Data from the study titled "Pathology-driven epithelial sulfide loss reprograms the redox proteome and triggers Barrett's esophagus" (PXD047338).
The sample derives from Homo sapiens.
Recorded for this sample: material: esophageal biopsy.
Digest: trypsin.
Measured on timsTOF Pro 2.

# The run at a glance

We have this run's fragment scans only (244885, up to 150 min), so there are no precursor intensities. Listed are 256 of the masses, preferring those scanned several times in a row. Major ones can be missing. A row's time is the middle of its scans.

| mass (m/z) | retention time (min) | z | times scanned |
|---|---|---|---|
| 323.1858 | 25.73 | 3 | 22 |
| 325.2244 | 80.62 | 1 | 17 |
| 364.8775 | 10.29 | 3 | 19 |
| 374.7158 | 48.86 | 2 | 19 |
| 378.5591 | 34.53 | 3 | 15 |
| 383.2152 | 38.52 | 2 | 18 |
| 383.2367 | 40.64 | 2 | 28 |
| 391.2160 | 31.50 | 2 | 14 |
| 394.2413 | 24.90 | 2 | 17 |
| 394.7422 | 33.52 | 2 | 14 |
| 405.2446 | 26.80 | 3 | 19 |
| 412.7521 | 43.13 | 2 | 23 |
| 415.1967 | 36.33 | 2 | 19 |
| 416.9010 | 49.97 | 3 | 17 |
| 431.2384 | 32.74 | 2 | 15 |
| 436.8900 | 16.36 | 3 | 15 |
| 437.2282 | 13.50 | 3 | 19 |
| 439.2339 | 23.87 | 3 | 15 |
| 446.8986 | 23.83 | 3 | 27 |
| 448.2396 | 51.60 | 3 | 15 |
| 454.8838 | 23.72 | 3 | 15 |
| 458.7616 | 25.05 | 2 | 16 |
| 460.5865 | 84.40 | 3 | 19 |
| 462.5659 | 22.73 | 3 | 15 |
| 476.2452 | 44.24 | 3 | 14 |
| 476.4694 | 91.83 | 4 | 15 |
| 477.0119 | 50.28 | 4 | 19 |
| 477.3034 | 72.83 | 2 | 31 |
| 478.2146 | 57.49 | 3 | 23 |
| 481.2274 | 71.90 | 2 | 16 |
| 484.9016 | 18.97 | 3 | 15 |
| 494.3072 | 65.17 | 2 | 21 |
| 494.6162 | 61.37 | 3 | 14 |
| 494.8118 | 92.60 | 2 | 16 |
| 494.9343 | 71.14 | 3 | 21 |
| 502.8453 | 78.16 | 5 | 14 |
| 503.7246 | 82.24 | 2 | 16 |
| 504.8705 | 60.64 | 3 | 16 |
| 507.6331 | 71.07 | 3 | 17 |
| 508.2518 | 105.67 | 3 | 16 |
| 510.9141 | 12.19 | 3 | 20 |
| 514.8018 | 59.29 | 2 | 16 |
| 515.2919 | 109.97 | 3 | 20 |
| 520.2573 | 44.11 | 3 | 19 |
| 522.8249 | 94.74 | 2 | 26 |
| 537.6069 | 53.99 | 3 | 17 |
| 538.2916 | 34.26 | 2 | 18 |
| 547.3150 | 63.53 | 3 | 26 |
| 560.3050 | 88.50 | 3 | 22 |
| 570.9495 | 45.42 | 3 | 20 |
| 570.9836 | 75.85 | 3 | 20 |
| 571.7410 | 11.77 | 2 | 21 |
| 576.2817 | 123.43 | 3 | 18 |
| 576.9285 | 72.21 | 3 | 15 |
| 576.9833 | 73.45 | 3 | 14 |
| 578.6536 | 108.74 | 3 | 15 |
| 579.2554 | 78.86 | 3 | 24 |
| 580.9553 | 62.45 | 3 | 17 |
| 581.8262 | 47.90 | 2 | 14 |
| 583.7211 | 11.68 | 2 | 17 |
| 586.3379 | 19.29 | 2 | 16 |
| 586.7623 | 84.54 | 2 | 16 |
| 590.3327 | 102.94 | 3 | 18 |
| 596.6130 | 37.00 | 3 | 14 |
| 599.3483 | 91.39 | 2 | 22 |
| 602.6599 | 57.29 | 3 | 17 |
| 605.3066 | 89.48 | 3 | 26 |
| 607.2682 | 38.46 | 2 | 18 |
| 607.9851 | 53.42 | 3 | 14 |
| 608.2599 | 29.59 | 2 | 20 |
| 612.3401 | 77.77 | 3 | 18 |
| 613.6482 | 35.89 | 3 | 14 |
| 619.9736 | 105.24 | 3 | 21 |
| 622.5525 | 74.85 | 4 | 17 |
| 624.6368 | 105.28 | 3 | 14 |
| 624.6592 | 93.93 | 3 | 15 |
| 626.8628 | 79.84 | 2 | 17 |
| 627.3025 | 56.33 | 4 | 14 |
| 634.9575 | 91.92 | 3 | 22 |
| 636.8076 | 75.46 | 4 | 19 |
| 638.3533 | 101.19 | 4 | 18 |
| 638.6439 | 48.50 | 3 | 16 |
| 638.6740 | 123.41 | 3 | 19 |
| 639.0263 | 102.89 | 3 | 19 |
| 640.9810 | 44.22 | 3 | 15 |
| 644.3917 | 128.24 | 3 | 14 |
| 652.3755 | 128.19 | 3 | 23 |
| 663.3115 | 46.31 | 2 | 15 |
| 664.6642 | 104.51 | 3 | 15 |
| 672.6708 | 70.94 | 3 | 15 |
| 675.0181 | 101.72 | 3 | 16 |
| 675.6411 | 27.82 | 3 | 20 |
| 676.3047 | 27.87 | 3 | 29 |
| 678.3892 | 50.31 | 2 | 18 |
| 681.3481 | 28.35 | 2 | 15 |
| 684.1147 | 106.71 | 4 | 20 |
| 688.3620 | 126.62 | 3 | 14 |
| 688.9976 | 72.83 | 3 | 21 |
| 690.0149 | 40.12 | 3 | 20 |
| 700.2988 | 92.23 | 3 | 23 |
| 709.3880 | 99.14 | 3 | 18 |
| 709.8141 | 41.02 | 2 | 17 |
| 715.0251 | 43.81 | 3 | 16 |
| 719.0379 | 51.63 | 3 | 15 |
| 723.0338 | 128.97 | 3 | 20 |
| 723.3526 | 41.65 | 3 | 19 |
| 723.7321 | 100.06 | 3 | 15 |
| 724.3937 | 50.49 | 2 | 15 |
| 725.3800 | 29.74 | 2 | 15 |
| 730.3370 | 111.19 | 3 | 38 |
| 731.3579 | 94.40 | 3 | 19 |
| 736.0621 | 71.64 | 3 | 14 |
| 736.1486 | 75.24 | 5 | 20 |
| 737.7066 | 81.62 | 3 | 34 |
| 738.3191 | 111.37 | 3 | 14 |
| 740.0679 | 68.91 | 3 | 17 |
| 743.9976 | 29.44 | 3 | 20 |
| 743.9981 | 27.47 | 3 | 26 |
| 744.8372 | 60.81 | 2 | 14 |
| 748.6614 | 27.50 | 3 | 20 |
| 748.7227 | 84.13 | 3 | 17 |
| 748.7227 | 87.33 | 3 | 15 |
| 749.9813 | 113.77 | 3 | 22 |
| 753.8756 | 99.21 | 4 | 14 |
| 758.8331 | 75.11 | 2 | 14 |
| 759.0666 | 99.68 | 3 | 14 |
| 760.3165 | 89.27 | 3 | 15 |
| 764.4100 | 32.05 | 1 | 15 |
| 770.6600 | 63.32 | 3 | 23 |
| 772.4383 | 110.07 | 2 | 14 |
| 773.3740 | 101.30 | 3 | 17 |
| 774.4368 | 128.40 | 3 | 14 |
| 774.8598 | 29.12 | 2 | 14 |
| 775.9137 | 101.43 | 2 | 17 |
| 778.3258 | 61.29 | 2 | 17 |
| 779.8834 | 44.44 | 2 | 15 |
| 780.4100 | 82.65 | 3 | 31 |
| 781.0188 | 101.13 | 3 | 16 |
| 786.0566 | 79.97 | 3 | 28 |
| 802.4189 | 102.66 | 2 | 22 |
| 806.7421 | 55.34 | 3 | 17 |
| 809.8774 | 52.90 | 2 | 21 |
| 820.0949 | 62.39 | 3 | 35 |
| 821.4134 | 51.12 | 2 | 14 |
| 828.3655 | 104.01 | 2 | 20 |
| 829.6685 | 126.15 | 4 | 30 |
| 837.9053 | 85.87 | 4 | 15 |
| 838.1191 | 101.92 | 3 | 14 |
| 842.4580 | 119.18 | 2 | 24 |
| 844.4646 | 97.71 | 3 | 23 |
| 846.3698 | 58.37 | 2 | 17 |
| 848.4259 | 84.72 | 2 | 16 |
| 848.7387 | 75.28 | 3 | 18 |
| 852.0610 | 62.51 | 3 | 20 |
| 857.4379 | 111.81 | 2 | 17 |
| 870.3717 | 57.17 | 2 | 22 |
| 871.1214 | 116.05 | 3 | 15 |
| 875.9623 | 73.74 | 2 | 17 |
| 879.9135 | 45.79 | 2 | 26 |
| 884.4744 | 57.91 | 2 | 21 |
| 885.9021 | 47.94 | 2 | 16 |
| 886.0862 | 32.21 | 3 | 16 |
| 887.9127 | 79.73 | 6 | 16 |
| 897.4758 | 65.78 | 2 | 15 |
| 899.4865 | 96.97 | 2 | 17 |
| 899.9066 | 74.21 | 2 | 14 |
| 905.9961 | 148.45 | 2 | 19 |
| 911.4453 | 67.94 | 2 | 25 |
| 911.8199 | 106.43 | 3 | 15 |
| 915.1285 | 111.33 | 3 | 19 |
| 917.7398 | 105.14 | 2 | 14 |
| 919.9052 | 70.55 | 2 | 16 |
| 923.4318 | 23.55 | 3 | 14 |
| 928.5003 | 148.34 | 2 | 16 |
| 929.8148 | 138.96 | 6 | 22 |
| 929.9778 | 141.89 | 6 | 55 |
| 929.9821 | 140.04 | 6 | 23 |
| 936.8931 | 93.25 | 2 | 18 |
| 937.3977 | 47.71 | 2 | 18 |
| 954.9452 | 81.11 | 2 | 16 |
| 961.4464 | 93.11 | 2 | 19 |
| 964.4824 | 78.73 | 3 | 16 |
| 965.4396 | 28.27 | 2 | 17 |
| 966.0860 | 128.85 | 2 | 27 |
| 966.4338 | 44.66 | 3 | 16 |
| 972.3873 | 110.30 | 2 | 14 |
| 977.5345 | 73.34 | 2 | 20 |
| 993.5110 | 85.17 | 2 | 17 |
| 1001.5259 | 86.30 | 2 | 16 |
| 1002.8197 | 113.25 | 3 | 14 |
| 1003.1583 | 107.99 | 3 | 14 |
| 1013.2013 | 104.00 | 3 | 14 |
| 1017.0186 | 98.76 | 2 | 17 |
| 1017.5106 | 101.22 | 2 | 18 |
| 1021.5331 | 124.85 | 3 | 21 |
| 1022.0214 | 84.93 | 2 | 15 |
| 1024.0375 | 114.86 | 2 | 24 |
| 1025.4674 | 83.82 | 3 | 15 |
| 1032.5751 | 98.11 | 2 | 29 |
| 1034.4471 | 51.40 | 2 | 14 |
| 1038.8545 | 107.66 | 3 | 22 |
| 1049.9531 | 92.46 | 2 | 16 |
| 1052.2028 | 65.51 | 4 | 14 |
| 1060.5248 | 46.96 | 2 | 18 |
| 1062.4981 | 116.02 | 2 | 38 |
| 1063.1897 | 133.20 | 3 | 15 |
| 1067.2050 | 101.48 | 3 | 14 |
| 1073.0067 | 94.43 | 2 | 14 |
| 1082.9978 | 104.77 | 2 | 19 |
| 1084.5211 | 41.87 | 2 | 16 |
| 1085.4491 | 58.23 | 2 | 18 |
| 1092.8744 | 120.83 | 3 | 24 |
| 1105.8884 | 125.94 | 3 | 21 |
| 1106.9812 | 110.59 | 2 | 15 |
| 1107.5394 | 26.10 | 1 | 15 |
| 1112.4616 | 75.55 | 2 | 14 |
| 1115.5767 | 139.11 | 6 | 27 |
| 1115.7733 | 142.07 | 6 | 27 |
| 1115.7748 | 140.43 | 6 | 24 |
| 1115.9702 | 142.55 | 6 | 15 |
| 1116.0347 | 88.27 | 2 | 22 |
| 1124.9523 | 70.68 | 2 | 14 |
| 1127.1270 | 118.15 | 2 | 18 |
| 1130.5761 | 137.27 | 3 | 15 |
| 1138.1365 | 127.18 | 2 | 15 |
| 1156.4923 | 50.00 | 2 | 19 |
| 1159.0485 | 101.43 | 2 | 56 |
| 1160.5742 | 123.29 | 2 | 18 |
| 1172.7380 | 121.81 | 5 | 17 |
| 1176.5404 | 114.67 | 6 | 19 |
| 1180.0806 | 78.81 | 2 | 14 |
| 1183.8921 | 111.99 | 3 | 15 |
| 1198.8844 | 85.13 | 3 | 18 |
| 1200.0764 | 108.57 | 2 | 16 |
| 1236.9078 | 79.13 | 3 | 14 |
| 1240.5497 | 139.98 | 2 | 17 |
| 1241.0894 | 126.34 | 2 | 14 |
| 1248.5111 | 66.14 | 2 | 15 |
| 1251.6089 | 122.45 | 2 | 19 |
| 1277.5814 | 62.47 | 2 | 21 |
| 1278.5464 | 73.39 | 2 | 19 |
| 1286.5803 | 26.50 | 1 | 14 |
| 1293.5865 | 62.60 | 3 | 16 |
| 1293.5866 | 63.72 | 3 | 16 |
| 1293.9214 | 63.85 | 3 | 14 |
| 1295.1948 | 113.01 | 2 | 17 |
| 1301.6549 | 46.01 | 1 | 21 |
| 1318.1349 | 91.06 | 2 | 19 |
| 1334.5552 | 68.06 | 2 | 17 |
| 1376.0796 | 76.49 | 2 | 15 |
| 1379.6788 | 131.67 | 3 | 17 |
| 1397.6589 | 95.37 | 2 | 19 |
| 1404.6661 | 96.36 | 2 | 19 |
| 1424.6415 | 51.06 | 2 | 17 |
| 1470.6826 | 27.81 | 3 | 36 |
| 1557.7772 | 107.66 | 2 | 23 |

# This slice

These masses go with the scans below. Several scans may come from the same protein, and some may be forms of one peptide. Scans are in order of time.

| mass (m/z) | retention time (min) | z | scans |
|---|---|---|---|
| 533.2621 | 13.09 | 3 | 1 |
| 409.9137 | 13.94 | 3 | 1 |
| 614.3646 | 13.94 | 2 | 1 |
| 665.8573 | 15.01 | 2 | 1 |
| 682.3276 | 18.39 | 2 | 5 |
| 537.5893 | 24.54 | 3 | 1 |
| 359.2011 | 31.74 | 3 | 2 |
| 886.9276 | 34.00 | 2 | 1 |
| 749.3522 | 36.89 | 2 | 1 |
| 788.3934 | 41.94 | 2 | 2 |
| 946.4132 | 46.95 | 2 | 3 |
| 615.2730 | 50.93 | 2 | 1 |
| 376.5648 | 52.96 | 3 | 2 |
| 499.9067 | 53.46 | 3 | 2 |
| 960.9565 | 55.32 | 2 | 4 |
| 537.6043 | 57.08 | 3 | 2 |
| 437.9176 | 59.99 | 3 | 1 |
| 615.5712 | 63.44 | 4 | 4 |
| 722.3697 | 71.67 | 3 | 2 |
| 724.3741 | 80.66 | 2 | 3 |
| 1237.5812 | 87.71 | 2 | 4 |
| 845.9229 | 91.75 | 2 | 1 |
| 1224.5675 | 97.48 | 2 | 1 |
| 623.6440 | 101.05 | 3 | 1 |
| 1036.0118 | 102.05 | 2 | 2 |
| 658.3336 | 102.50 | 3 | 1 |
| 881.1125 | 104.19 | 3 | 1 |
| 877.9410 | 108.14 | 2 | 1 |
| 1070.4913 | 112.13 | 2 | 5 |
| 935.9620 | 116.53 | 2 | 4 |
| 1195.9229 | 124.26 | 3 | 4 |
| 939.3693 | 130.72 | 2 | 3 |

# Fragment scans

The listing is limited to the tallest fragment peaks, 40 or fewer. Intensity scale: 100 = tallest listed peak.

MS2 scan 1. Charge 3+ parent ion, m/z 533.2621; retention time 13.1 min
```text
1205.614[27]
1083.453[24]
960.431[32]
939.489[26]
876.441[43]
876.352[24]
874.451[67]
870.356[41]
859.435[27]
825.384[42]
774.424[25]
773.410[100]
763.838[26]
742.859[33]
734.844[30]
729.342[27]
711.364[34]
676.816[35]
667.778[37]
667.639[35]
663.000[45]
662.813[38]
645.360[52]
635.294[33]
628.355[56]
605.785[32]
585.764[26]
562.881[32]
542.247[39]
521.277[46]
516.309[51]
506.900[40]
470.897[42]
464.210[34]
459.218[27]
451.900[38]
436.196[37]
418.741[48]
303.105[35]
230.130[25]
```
Marked peaks: 516.309 -> y4 | 645.360 -> y5 | 773.410 -> y6 | 874.451 -> y7 | 635.294 -> y10^2+ | 742.859 -> y12^2+ | 825.384 -> b7 | 605.785 -> b10^2+
Leading candidate: IKSTM[Oxidation]M[Oxidation]TQEQIQK [fairly confident]
Source protein: Unconventional myosin-VI (MYO6, Q9UM54)

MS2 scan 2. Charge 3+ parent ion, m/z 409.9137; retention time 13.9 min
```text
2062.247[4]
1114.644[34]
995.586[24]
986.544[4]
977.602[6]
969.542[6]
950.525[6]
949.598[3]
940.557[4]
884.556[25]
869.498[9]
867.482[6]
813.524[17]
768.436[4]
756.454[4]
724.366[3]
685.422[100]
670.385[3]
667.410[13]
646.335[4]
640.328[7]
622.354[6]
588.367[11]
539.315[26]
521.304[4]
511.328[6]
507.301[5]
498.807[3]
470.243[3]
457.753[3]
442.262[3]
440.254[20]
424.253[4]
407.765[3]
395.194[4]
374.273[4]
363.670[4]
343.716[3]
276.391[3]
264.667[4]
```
Marked peaks: 374.273 -> y3 | 588.367 -> y5 | 685.422 -> y6 | 813.524 -> y7 | 884.556 -> y8 | 507.301 -> y9^2+ | 1114.644 -> y10 | 667.410 -> y6-H2O | 995.586 -> y9-H2O | 622.354 -> b6-H2O | 442.262 -> int VDKV | 539.315 -> int PVDKV
Leading candidate: LTEAKPVDKVK [confident]
Source protein: Large ribosomal subunit protein bL12m (MRPL12, P52815)

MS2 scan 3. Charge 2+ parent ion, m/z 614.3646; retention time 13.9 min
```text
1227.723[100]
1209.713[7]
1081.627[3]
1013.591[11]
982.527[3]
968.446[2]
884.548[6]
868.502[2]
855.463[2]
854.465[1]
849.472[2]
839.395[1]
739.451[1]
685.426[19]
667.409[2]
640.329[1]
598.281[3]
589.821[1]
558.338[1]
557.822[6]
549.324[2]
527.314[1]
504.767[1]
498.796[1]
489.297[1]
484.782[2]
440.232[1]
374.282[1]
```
Same neutral mass as scan 2, in a different charge state and at about the same time. The peaks in common include that scan's y3, y6 and y8.
Marked peaks: 374.282 -> y3 | 489.297 -> y4 | 685.426 -> y6 | 884.548 -> y8 | 1013.591 -> y9 | 557.822 -> y10^2+ | 854.465 -> b8 | 1081.627 -> b10 | 667.409 -> y6-H2O | 498.796 -> y9-NH3^2+ | 549.324 -> y10-NH3^2+ | 1227.723 -> parent
Leading candidate: LTEAKPVDKVK [confident]
Source protein: Large ribosomal subunit protein bL12m (MRPL12, P52815)

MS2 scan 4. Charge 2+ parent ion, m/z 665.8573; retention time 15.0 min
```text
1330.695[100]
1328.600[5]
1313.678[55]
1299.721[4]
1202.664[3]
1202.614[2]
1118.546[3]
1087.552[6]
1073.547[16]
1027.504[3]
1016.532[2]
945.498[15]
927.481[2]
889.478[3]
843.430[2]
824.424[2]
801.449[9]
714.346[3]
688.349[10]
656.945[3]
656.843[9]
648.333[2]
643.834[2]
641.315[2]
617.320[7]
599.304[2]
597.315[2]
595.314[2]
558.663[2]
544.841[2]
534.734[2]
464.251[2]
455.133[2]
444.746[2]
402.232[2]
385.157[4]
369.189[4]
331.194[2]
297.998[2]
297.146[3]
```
Marked peaks: 945.498 -> y9 | 1073.547 -> y10 | 1202.614 -> y11 | 801.449 -> b7 | 1087.552 -> b10 | 927.481 -> y9-H2O | 464.251 -> y9-H2O^2+ | 656.843 -> parent-H2O^2+ | 1330.695 -> parent
Leading candidate: KEQIKSSGNDPK [fairly confident]
Source protein: DNA-dependent metalloprotease SPRTN (SPRTN, Q9H040)

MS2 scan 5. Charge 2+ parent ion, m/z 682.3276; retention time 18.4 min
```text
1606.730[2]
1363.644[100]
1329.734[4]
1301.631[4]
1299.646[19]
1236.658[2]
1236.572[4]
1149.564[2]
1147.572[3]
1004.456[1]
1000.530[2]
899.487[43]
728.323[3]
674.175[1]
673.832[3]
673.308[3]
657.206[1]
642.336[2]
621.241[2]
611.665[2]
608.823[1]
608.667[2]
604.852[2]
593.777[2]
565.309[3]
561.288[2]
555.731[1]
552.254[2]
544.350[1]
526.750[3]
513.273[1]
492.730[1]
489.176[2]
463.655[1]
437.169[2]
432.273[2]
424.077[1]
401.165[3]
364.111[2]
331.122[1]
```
Marked peaks: 544.350 -> y4 | 899.487 -> y7 | 1000.530 -> y8 | 1147.572 -> y9 | 364.111 -> b3 | 401.165 -> b4-CH4SO | 673.308 -> parent-H2O^2+ | 1363.644 -> parent
Leading candidate: SEM[Oxidation]TPEELQKR [fairly confident]
Source protein: Small nuclear ribonucleoprotein Sm D2 (SNRPD2, P62316)

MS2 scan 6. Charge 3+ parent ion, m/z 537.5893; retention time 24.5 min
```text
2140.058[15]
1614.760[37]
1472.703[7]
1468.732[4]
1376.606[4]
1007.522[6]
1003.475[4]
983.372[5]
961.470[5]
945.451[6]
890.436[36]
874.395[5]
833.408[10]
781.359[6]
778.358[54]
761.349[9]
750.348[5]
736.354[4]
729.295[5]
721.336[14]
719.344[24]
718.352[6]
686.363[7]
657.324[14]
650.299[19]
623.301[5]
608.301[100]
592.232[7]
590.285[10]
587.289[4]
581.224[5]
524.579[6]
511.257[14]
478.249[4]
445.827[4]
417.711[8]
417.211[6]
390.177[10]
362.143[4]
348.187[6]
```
Marked peaks: 348.187 -> y4 | 511.257 -> y5 | 608.301 -> y6 | 736.354 -> y7 | 833.408 -> y8 | 417.211 -> y8^2+ | 890.436 -> y9 | 961.470 -> y10 | 390.177 -> b3 | 650.299 -> b5 | 721.336 -> b6 | 778.358 -> b7 | 1003.475 -> b9 | 590.285 -> y6-H2O | 718.352 -> y7-H2O | 719.344 -> y7-NH3
Leading candidate: KM[Oxidation]NM[Oxidation]LAGPQPYGGSK [confident]
Source protein: 182 kDa tankyrase-1-binding protein (TNKS1BP1, Q9C0C2)

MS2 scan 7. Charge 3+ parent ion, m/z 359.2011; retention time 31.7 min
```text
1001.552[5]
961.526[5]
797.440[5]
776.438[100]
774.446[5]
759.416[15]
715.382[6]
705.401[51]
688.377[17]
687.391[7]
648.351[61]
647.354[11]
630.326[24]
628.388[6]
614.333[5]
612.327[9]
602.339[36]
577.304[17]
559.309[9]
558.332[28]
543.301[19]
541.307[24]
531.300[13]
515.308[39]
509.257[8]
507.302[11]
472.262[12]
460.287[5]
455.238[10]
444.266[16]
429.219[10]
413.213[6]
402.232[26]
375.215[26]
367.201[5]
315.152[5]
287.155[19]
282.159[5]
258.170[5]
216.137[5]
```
Marked peaks: 402.232 -> y4 | 558.332 -> y5 | 705.401 -> y6 | 776.438 -> y7 | 216.137 -> y2-H2O | 541.307 -> y5-NH3 | 687.391 -> y6-H2O | 688.377 -> y6-NH3 | 759.416 -> y7-NH3 | 413.213 -> b8-NH3^2+ | 375.215 -> int AFR
Leading candidate: EGIAFRPASK [fairly confident]
Source protein: Desmoglein-3 (DSG3, P32926)

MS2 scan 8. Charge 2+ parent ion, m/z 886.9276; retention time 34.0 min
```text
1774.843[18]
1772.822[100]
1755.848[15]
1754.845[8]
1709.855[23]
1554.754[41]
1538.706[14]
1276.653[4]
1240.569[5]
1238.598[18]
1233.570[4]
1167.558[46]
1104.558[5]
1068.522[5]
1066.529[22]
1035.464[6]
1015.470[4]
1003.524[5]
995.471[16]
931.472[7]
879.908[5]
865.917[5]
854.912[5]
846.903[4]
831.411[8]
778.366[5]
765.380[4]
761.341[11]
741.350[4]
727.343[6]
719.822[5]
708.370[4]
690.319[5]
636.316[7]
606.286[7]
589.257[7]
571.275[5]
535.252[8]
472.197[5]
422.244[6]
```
Marked peaks: 422.244 -> y3 | 765.380 -> y6 | 995.471 -> y8 | 1066.529 -> y9 | 1167.558 -> y10 | 1238.598 -> y11 | 727.343 -> y13^2+ | 1554.754 -> y14 | 535.252 -> b5 | 606.286 -> b6 | 778.366 -> b8 | 931.472 -> y8-CH4SO | 589.257 -> b6-NH3 | 690.319 -> b7-NH3 | 761.341 -> b8-NH3
Leading candidate: AFTNTATATEEDVKM[Oxidation]K [confident]
Source protein: Sterile alpha motif domain-containing protein 9 (SAMD9, Q5K651)

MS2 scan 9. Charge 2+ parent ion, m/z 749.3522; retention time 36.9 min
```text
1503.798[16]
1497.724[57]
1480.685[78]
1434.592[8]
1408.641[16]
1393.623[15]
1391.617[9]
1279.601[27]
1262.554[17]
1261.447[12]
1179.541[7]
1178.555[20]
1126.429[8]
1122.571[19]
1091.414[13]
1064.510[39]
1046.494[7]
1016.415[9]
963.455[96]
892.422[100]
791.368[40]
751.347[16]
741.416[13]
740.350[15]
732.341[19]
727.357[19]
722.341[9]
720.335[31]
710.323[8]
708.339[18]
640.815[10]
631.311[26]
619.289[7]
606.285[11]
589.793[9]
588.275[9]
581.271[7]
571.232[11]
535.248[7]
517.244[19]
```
Relative to scan 8, the neutral mass is about 275.15 Da lighter. Recurring here: that scan's b5 and b6. Shifted by that mass: scan 8's y8 to 720.335 (y6 here), y9 to 791.368 (y7 here), y10 to 892.422 (y8 here), y11 to 963.455 (y9 here), y14 to 1279.601 (y12 here).
Marked peaks: 619.289 -> y5 | 720.335 -> y6 | 791.368 -> y7 | 892.422 -> y8 | 963.455 -> y9 | 1064.510 -> y10 | 1178.555 -> y11 | 1279.601 -> y12 | 535.248 -> b5 | 606.285 -> b6 | 1046.494 -> y10-H2O | 581.271 -> y11-NH3^2+ | 1262.554 -> y12-NH3 | 1408.641 -> y13-H2O | 517.244 -> b5-H2O | 588.275 -> b6-H2O | 740.350 -> parent-H2O^2+
Leading candidate: AFTNTATATEEDVK [confident]
Source protein: Sterile alpha motif domain-containing protein 9 (SAMD9, Q5K651)

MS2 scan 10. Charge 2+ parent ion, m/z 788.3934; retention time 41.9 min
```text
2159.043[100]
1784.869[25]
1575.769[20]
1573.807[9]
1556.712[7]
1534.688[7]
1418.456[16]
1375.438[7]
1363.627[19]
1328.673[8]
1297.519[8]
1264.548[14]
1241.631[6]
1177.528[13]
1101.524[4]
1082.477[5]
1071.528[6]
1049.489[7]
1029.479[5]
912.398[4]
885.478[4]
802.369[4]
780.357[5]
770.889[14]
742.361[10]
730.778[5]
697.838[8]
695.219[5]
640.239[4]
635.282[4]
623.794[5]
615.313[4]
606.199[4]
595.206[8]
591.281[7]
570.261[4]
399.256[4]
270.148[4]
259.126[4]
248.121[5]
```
Marked peaks: 248.121 -> y2 | 1049.489 -> y10 | 1177.528 -> y12 | 1264.548 -> y13 | 1363.627 -> y14 | 399.256 -> b4 | 885.478 -> b9 | 1071.528 -> b11 | 1241.631 -> b13 | 1328.673 -> b14 | 1575.769 -> parent
Leading candidate: LVVSGADKDGEGLSTQ [confident]
Source protein: Desmoglein-3 (DSG3, P32926)

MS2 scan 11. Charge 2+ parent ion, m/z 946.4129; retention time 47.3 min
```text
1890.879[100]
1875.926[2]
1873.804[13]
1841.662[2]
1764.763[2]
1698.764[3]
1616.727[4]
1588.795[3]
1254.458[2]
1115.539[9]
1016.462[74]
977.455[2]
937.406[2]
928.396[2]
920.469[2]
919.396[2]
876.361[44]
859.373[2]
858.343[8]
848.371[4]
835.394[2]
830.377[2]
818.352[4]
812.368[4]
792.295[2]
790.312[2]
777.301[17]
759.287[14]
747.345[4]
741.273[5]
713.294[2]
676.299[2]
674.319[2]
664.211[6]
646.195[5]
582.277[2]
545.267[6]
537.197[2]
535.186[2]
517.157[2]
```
Marked peaks: 545.267 -> y5 | 674.319 -> y6 | 818.352 -> y8 | 919.396 -> y9 | 1016.462 -> y10 | 1115.539 -> y11 | 664.211 -> b5 | 777.301 -> b6 | 876.361 -> b7 | 517.157 -> b4-H2O | 646.195 -> b5-H2O | 713.294 -> b6-CH4SO | 759.287 -> b6-H2O | 812.368 -> b7-CH4SO | 858.343 -> b7-H2O | 848.371 -> a7 | 937.406 -> parent-H2O^2+
Leading candidate: EM[Oxidation]EEELVPTGSEPGDTR [fairly confident]
Source protein: 182 kDa tankyrase-1-binding protein (TNKS1BP1, Q9C0C2)

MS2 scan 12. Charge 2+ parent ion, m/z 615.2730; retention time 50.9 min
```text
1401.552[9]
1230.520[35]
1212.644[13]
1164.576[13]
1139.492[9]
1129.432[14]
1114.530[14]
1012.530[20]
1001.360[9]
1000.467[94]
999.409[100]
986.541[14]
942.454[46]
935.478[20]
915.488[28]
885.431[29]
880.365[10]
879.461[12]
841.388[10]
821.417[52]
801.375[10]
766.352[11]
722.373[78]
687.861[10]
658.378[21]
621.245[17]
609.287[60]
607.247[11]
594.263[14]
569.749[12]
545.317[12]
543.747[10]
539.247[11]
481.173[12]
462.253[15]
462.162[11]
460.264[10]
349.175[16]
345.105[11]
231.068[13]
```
Marked peaks: 349.175 -> y3 | 462.253 -> y4 | 609.287 -> y5 | 722.373 -> y6 | 885.431 -> y7 | 942.454 -> y8 | 345.105 -> b4 | 621.245 -> b6 | 935.478 -> y9-CH4SO
Leading candidate: N[Deamidated]DGGYLM[Oxidation]IDSK [leaning]
Source protein: Desmoglein-3 (DSG3, P32926), if the peptide is right

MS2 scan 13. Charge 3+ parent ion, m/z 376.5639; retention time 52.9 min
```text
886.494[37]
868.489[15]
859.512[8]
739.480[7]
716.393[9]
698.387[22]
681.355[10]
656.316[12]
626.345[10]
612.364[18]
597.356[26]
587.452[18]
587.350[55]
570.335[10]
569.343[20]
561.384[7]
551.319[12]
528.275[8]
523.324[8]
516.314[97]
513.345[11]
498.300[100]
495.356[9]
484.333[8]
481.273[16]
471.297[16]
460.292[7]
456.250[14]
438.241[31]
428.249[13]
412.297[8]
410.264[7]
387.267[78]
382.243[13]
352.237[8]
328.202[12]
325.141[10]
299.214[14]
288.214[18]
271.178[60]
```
Marked peaks: 387.267 -> y3 | 516.314 -> y4 | 587.350 -> y5 | 716.393 -> y6 | 886.494 -> y8 | 412.297 -> b4 | 612.364 -> b6 | 271.178 -> y2-NH3 | 498.300 -> y4-H2O | 569.343 -> y5-H2O | 570.335 -> y5-NH3 | 698.387 -> y6-H2O | 868.489 -> y8-H2O | 523.324 -> b5-H2O | 428.249 -> int KGLE
Leading candidate: LKGLEAEVLR [confident]
Source protein: Myosin-14 (MYH14, Q7Z406)

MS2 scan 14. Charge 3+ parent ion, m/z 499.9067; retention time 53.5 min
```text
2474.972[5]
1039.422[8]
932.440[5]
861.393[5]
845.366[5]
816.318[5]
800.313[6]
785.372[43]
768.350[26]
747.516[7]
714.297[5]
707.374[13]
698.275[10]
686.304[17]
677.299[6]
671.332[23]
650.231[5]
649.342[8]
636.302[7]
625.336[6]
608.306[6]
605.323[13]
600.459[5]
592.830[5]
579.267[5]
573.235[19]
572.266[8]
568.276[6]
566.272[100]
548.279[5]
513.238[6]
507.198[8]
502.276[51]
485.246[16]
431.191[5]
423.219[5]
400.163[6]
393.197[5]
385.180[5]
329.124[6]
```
Marked peaks: 566.272 -> y4 | 671.332 -> b6 | 785.372 -> b7 | 932.440 -> b8 | 502.276 -> y4-CH4SO | 649.342 -> y5-CH4SO | 1039.422 -> y8-NH3 | 768.350 -> b7-NH3
Leading candidate: VKDVNDNFPM[Oxidation]FR [fairly confident]
Source protein: Desmoglein-3 (DSG3, P32926)

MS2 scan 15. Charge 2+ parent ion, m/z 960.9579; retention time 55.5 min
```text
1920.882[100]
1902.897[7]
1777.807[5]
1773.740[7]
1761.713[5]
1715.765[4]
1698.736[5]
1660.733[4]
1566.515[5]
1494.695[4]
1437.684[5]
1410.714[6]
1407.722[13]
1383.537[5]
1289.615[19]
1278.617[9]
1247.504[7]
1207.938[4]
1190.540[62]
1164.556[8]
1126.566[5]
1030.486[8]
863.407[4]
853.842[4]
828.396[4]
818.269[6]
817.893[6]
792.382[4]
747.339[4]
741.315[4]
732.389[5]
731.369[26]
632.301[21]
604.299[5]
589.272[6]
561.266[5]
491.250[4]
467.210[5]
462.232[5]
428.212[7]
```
Marked peaks: 1190.540 -> y11 | 1289.615 -> y12 | 428.212 -> b5 | 632.301 -> b7 | 731.369 -> b8
Leading candidate: AAVDAGFVPNDM[Oxidation]QVGQTGK [tentative]
Source protein: Electron transfer flavoprotein subunit alpha, mitochondrial (ETFA, P13804), if the peptide is right

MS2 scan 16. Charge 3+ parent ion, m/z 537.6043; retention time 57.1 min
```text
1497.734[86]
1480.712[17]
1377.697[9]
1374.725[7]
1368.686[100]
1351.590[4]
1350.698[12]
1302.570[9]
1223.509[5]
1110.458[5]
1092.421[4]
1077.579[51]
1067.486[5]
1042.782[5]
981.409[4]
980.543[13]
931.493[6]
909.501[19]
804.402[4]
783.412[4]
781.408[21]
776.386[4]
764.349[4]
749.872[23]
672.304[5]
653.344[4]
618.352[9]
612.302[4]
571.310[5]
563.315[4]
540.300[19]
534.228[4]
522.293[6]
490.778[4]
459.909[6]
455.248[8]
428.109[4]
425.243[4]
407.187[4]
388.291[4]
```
Marked peaks: none
Leading candidate: unassigned

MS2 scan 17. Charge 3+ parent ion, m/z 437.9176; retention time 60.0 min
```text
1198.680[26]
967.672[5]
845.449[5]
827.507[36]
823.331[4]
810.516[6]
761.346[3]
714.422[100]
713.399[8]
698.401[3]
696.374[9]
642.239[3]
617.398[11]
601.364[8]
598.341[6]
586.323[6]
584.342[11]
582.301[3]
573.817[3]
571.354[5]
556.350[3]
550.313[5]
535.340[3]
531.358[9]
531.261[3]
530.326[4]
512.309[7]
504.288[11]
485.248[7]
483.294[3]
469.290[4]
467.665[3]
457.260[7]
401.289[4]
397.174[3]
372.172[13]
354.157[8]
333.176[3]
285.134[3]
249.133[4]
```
Marked peaks: 504.288 -> y4 | 714.422 -> y6 | 827.507 -> y7 | 1198.680 -> y10 | 485.248 -> b4 | 598.341 -> b5 | 285.134 -> int FH
Leading candidate: ISFHLPINSRK [tentative]
Source protein: Transmembrane emp24 domain-containing protein 10 (TMED10, P49755), if the peptide is right

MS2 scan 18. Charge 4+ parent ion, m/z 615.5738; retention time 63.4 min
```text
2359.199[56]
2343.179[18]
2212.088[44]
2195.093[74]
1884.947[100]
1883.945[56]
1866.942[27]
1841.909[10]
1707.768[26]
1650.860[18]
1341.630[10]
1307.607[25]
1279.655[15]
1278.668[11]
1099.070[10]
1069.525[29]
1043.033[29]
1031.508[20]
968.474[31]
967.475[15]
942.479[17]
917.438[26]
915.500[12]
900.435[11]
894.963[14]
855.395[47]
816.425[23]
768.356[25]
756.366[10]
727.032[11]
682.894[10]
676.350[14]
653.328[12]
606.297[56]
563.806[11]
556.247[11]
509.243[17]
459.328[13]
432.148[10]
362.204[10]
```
Marked peaks: 676.350 -> y12^2+ | 1866.942 -> b17 | 1043.033 -> b19^2+
Leading candidate: FIFLTTAVTNSARLMEAMSEVK [tentative]; VFQSLPHENKPLTLSNYQTNK picked at isotope +1 [doubtful]
Different peptides fit this precursor.
Source protein: Vacuolar protein sorting-associated protein 33B (VPS33B, Q9H267), if the peptide is right

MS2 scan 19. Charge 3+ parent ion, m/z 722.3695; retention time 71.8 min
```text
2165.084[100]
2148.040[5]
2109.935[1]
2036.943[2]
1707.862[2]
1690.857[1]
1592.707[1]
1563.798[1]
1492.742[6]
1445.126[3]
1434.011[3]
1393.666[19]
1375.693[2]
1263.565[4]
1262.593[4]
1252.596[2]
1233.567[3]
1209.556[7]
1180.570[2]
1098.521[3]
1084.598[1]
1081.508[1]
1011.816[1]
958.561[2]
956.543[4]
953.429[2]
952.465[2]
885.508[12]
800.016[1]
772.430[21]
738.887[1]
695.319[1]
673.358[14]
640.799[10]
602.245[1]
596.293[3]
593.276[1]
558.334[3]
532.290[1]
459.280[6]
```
Marked peaks: 558.334 -> y5 | 673.358 -> y6 | 772.430 -> y7 | 885.508 -> y8 | 956.543 -> y9 | 1084.598 -> y10 | 1690.857 -> y16 | 532.290 -> b5 | 952.465 -> b9 | 1081.508 -> b10 | 1209.556 -> b11 | 640.799 -> b12^2+ | 1393.666 -> b13 | 1492.742 -> b14 | 1262.593 -> b12-H2O | 1263.565 -> b12-NH3 | 1375.693 -> b13-H2O | 2165.084 -> parent
Leading candidate: KAM[Oxidation]KGFGTDEQAIVDVVANR [fairly confident]
Source protein: Annexin A7 (ANXA7, P20073)

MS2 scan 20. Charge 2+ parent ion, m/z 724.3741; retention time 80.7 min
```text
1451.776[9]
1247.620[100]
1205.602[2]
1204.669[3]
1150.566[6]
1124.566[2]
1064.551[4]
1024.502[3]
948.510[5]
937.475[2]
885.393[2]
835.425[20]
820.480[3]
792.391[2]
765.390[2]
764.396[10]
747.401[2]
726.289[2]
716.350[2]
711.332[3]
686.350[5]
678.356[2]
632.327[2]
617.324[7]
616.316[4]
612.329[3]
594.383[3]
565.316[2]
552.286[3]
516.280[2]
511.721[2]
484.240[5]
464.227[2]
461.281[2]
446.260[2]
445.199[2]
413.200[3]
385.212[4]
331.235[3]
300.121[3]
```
Marked peaks: 331.235 -> y3 | 446.260 -> y4 | 617.324 -> y6 | 764.396 -> y7 | 835.425 -> y8 | 948.510 -> y9 | 1150.566 -> y11 | 1247.620 -> y12 | 385.212 -> b4 | 300.121 -> int PSD | 413.200 -> int LPSD | 484.240 -> int PSDLA
Leading candidate: SLPSDLAFNGDLAK [confident]
Source protein: 182 kDa tankyrase-1-binding protein (TNKS1BP1, Q9C0C2)

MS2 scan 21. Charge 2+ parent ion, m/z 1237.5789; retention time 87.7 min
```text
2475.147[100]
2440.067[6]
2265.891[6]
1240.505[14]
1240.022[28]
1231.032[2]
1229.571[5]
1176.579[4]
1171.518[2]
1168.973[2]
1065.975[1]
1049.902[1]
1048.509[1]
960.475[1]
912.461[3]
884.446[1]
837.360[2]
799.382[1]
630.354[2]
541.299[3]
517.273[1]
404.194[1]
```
Marked peaks: 404.194 -> y3 | 517.273 -> y4 | 630.354 -> y5 | 960.475 -> y8 | 541.299 -> b5 | 799.382 -> b7 | 912.461 -> b8
Leading candidate: LGQLEEELEEEQSNSELLNDR [fairly confident]
Source protein: Myosin-14 (MYH14, Q7Z406)

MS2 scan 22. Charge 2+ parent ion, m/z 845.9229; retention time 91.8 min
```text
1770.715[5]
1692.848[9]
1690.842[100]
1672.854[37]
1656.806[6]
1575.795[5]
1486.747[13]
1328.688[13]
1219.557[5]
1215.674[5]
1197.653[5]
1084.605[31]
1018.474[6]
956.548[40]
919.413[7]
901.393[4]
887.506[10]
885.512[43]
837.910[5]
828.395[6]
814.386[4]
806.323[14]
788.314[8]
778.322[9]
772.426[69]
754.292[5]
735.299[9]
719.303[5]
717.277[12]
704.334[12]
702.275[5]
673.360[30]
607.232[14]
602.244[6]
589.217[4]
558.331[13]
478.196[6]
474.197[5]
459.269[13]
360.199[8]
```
Compared with scan 19, the neutral mass is about 474.26 Da lighter. Recurring here: that scan's y5, y6, y7, y8, y9 and y10. Moved by the same mass: that scan's b11 to 735.299 (b7 here), b13 to 919.413 (b9 here), b14 to 1018.474 (b10 here).
Marked peaks: 360.199 -> y3 | 459.269 -> y4 | 558.331 -> y5 | 673.360 -> y6 | 772.426 -> y7 | 885.512 -> y8 | 956.548 -> y9 | 1084.605 -> y10 | 1328.688 -> y12 | 1486.747 -> y14 | 478.196 -> b5 | 607.232 -> b6 | 735.299 -> b7 | 806.323 -> b8 | 919.413 -> b9 | 1018.474 -> b10 | 589.217 -> b6-H2O | 717.277 -> b7-H2O | 788.314 -> b8-H2O | 901.393 -> b9-H2O | 1690.842 -> parent
Leading candidate: GFGTDEQAIVDVVANR [confident]
Source protein: Annexin A7 (ANXA7, P20073)

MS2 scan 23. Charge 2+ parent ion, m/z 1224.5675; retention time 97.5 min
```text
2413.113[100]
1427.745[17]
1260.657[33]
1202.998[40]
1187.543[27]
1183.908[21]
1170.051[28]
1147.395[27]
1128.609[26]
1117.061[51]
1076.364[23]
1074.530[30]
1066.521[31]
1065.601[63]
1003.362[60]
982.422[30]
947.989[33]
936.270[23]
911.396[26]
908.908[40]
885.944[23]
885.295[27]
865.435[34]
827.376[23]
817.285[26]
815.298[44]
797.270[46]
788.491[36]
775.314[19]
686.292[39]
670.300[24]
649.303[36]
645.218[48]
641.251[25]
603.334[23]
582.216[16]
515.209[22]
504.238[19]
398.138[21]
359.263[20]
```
Marked peaks: 359.263 -> y3 | 1128.609 -> y10 | 1427.745 -> y13 | 645.218 -> b5 | 398.138 -> b3-H2O | 815.298 -> b7-H2O | 1003.362 -> b9-H2O
Leading candidate: [Acetyl]-M[Oxidation]EPNDSTSTAVEEPDSLEVLVK [tentative]
Source protein: Large proline-rich protein BAG6 (BAG6, P46379), if the peptide is right

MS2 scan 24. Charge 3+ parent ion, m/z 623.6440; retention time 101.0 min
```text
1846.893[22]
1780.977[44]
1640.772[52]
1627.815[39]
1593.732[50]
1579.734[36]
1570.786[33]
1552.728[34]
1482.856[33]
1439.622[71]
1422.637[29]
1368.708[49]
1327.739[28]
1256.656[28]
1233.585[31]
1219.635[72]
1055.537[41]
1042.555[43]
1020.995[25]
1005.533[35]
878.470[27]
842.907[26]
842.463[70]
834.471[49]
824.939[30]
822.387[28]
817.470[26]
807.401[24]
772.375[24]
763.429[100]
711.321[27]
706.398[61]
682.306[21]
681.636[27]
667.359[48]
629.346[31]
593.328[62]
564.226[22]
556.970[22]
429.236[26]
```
Marked peaks: 593.328 -> y5 | 763.429 -> y7 | 834.471 -> y8 | 842.907 -> y16^2+
Leading candidate: LAALNPESNTAGLDIFAK + an aluminium ion in place of three protons (+23.958 Da) (site open) [tentative]
Source protein: Chloride intracellular channel protein 1 (CLIC1, O00299), if the peptide is right

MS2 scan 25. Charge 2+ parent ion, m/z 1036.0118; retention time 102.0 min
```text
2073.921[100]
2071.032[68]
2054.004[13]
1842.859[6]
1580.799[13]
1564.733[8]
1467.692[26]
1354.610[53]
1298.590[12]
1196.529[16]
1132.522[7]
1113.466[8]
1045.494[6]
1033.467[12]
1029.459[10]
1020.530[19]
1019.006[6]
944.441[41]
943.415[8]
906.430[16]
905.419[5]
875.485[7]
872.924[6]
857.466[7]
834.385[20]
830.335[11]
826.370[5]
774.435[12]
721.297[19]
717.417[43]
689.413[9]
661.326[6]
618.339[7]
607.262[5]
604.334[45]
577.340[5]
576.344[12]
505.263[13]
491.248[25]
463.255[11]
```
Marked peaks: 721.297 -> y6 | 834.385 -> y7 | 905.419 -> y8 | 1033.467 -> y9 | 1196.529 -> y10 | 1354.610 -> y12 | 1467.692 -> y13 | 491.248 -> b4 | 604.334 -> b5 | 717.417 -> b6 | 774.435 -> b7 | 875.485 -> b8 | 857.466 -> b8-H2O | 1020.530 -> b9-H2O | 463.255 -> a4 | 505.263 -> int DYIL
Leading candidate: LVDYILGTYQAIDEDTNK [confident]
Source protein: Desmoglein-3 (DSG3, P32926)

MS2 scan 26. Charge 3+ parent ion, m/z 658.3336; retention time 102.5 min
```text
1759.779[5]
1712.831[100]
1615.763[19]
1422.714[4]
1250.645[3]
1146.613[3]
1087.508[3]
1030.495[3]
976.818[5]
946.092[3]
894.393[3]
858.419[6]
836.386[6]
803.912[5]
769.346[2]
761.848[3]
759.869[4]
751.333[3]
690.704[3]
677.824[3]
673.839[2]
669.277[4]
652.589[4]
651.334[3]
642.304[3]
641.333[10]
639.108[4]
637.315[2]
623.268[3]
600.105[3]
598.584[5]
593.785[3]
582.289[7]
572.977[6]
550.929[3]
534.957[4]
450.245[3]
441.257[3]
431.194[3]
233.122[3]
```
Marked peaks: 836.386 -> y7 | 759.869 -> y13^2+ | 1615.763 -> y14 | 1712.831 -> y15 | 641.333 -> b6 | 431.194 -> int PDAF
Leading candidate: FLPPDAFIHVDDFQSPK [fairly confident]
Source protein: 3-galactosyl-N-acetylglucosaminide 4-alpha-L-fucosyltransferase FUT3 (FUT3, P21217) (or a close relative)

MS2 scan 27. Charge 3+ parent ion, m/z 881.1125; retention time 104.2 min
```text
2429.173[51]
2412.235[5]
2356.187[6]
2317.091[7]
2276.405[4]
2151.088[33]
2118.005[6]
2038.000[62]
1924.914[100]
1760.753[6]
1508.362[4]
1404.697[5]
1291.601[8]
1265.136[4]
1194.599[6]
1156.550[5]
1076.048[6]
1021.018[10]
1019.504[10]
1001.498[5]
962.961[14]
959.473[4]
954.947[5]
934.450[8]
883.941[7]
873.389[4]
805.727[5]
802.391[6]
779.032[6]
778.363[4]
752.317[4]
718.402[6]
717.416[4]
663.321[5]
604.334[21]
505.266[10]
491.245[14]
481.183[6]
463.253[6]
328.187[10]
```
Compared with scan 25, the neutral mass is about 570.31 Da heavier. Shared peaks include that scan's b4, b5 and b6. Shifted by that mass: scan 25's y6 to 1291.601 (y12 here), y7 to 1404.697 (y13 here), y13 to 2038.000 (y19 here).
Marked peaks: 1291.601 -> y12 | 1404.697 -> y13 | 802.391 -> y15^2+ | 934.450 -> y17^2+ | 962.961 -> y18^2+ | 2038.000 -> y19 | 1019.504 -> y19^2+ | 2151.088 -> y20 | 1076.048 -> y20^2+ | 2429.173 -> y22 | 328.187 -> b3 | 491.245 -> b4 | 604.334 -> b5 | 717.416 -> b6 | 1924.914 -> b17 | 463.253 -> a4 | 505.266 -> int DYIL
Leading candidate: LVDYILGTYQAIDEDTNKAASNVK [fairly confident]
Source protein: Desmoglein-3 (DSG3, P32926)

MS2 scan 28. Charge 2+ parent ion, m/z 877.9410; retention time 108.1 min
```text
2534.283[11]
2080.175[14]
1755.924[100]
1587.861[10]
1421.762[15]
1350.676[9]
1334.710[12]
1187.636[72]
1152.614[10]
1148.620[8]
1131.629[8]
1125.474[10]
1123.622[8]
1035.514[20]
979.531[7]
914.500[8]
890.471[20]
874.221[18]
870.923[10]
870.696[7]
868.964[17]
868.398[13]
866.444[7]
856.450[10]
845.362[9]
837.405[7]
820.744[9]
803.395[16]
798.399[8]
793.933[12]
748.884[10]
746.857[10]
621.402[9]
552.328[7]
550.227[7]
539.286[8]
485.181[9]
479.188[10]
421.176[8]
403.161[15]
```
Marked peaks: 890.471 -> y7 | 1187.636 -> y10 | 1334.710 -> y11 | 1421.762 -> y12 | 421.176 -> b4 | 403.161 -> b4-H2O | 550.227 -> b5-H2O
Leading candidate: DFASFPSINLQQM[Oxidation]LK [fairly confident]
Source protein: Protein O-glucosyltransferase 3 (POGLUT3, Q7Z4H8)

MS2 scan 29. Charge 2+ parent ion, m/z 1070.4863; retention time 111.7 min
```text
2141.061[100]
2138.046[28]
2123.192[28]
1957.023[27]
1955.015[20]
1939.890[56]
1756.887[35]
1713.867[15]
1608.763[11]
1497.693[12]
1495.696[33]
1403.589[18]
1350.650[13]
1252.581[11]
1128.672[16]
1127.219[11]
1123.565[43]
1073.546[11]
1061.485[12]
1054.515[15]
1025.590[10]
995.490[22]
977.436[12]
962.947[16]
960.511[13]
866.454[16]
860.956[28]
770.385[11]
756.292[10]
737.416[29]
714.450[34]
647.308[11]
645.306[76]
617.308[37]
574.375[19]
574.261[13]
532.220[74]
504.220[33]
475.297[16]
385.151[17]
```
Marked peaks: none
Leading candidate: unknown

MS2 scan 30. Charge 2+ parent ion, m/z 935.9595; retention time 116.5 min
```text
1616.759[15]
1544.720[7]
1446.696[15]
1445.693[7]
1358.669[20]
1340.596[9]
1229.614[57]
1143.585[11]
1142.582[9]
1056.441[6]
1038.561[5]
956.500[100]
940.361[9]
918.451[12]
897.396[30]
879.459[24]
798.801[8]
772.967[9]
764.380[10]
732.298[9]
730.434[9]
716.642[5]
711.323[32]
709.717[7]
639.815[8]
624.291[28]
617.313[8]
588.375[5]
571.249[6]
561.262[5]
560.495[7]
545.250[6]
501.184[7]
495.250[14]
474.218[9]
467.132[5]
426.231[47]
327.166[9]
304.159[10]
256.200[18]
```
Marked peaks: 304.159 -> y2 | 617.313 -> y5 | 956.500 -> y8 | 1142.582 -> y9 | 1229.614 -> y10 | 1358.669 -> y11 | 1445.693 -> y12 | 327.166 -> b4 | 426.231 -> b5 | 764.380 -> y13-NH3^2+ | 495.250 -> b6-H2O | 624.291 -> b7-H2O | 711.323 -> b8-H2O | 897.396 -> b9-H2O | 1143.585 -> y9 isotope
Leading candidate: [Acetyl]-AAAAVSESWPELELAER [confident]
Source protein: Leucine-rich repeat-containing protein 47 (LRRC47, Q8N1G4)

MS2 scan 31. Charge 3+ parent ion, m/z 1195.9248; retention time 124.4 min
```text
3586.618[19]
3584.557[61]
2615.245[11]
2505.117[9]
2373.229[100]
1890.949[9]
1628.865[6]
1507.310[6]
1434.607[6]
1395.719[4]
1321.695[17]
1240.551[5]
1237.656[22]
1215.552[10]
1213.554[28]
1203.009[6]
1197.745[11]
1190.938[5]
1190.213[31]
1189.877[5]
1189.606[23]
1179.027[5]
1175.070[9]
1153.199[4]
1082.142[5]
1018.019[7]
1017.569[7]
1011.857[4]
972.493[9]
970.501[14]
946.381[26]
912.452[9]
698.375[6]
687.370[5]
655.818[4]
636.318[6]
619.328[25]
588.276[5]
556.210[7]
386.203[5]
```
Marked peaks: 970.501 -> y8 | 1237.656 -> y11 | 619.328 -> y11^2+ | 1395.719 -> y13 | 698.375 -> y13^2+ | 912.452 -> y17^2+ | 2373.229 -> y22 | 946.381 -> b9 | 1213.554 -> b12 | 1321.695 -> y12-NH3 | 556.210 -> b6-H2O
Leading candidate: GDGESQPQFPAVPLEPLPTTEGTPGLPLQQAEER [tentative]
Source protein: 182 kDa tankyrase-1-binding protein (TNKS1BP1, Q9C0C2), if the peptide is right

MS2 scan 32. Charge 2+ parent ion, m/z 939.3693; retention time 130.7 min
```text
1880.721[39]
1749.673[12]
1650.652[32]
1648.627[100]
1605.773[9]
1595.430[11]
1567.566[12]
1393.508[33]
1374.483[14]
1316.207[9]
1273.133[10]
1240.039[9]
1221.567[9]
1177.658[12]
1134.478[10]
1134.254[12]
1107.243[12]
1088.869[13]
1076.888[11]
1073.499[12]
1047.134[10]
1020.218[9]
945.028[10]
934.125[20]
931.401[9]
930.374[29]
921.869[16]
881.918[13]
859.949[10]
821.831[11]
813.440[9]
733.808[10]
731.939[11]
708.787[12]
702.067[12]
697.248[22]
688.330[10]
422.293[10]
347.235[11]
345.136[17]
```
Marked peaks: 1648.627 -> y15 | 1749.673 -> y16 | 345.136 -> b3 | 930.374 -> parent-H2O^2+
Leading candidate: QTDDLGDNDGAEDEDIR [tentative]
Source protein: Neuroligin-1 (NLGN1, Q8N2Q7), if the peptide is right

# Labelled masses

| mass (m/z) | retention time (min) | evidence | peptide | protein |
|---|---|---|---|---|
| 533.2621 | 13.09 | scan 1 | IKSTM[Oxidation]M[Oxidation]TQEQIQK | MYO6 |
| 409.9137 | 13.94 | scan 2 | LTEAKPVDKVK | MRPL12 |
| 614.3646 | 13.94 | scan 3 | LTEAKPVDKVK | MRPL12 |
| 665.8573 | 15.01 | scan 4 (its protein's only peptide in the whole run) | KEQIKSSGNDPK | SPRTN (rests on one peptide) |
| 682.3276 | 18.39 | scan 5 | SEM[Oxidation]TPEELQKR | SNRPD2 |
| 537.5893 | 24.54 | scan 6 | KM[Oxidation]NM[Oxidation]LAGPQPYGGSK | TNKS1BP1 |
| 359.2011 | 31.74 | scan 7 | EGIAFRPASK | DSG3 |
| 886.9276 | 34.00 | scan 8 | AFTNTATATEEDVKM[Oxidation]K | SAMD9 |
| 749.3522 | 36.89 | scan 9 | AFTNTATATEEDVK | SAMD9 |
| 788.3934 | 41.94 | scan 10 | LVVSGADKDGEGLSTQ | DSG3 |
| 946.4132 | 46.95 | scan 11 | EM[Oxidation]EEELVPTGSEPGDTR | TNKS1BP1 |
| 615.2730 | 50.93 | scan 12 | N[Deamidated]DGGYLM[Oxidation]IDSK (uncertain) | DSG3, if the peptide is right |
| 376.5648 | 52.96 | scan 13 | LKGLEAEVLR | MYH14 |
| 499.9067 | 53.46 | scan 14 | VKDVNDNFPM[Oxidation]FR | DSG3 |
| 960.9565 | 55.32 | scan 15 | AAVDAGFVPNDM[Oxidation]QVGQTGK (only a guess) | ETFA, if the peptide is right |
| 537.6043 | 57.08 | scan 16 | no label | - |
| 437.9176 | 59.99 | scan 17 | ISFHLPINSRK (only a guess) | TMED10, if the peptide is right |
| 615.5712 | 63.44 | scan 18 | FIFLTTAVTNSARLMEAMSEVK (uncertain) | VPS33B, if the peptide is right |
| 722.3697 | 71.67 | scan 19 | KAM[Oxidation]KGFGTDEQAIVDVVANR | ANXA7 |
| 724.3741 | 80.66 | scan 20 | SLPSDLAFNGDLAK | TNKS1BP1 |
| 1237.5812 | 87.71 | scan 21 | LGQLEEELEEEQSNSELLNDR | MYH14 |
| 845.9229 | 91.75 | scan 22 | GFGTDEQAIVDVVANR | ANXA7 |
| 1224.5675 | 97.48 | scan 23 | [Acetyl]-M[Oxidation]EPNDSTSTAVEEPDSLEVLVK (uncertain) | BAG6, if the peptide is right |
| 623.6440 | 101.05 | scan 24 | LAALNPESNTAGLDIFAK plus an aluminium ion in place of three protons (+23.958 Da), site not determined (only a guess) | CLIC1, if the peptide is right |
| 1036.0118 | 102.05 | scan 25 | LVDYILGTYQAIDEDTNK | DSG3 |
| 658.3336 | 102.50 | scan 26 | FLPPDAFIHVDDFQSPK | FUT3 (or a close relative) |
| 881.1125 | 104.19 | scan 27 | LVDYILGTYQAIDEDTNKAASNVK | DSG3 |
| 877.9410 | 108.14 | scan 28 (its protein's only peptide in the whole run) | DFASFPSINLQQM[Oxidation]LK | POGLUT3 (rests on one peptide) |
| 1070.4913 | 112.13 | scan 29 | no label | - |
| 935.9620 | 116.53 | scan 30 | [Acetyl]-AAAAVSESWPELELAER | LRRC47 |
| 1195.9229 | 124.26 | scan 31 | GDGESQPQFPAVPLEPLPTTEGTPGLPLQQAEER (uncertain) | TNKS1BP1, if the peptide is right |
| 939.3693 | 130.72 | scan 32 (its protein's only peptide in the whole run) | QTDDLGDNDGAEDEDIR (uncertain) | NLGN1, if the peptide is right (rests on one peptide) |

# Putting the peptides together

- Scans 6, 11 and 20: 3 peptides of 182 kDa tankyrase-1-binding protein (TNKS1BP1, Q9C0C2). These scans cover residues 19-35, 80-94 and 244-257 of its 1729 residues. Scan 31 may belong here too.
- Scans 7, 10, 14, 25 and 27: 5 peptides of Desmoglein-3 (DSG3, P32926). These scans cover residues 235-250, 257-268, 379-388 and 401-424 of its 999 residues. Scan 12 may belong here too.
- Scans 8 and 9: 2 peptides of Sterile alpha motif domain-containing protein 9 (SAMD9, Q5K651). These scans cover residues 199-214 of its 1589 residues.
- Scans 13 and 21: 2 peptides of Myosin-14 (MYH14, Q7Z406). These scans cover residues 1699-1708 and 1755-1775 of its 1995 residues.
- Scans 19 and 22: 2 peptides of Annexin A7 (ANXA7, P20073). These scans cover residues 196-215 of its 488 residues.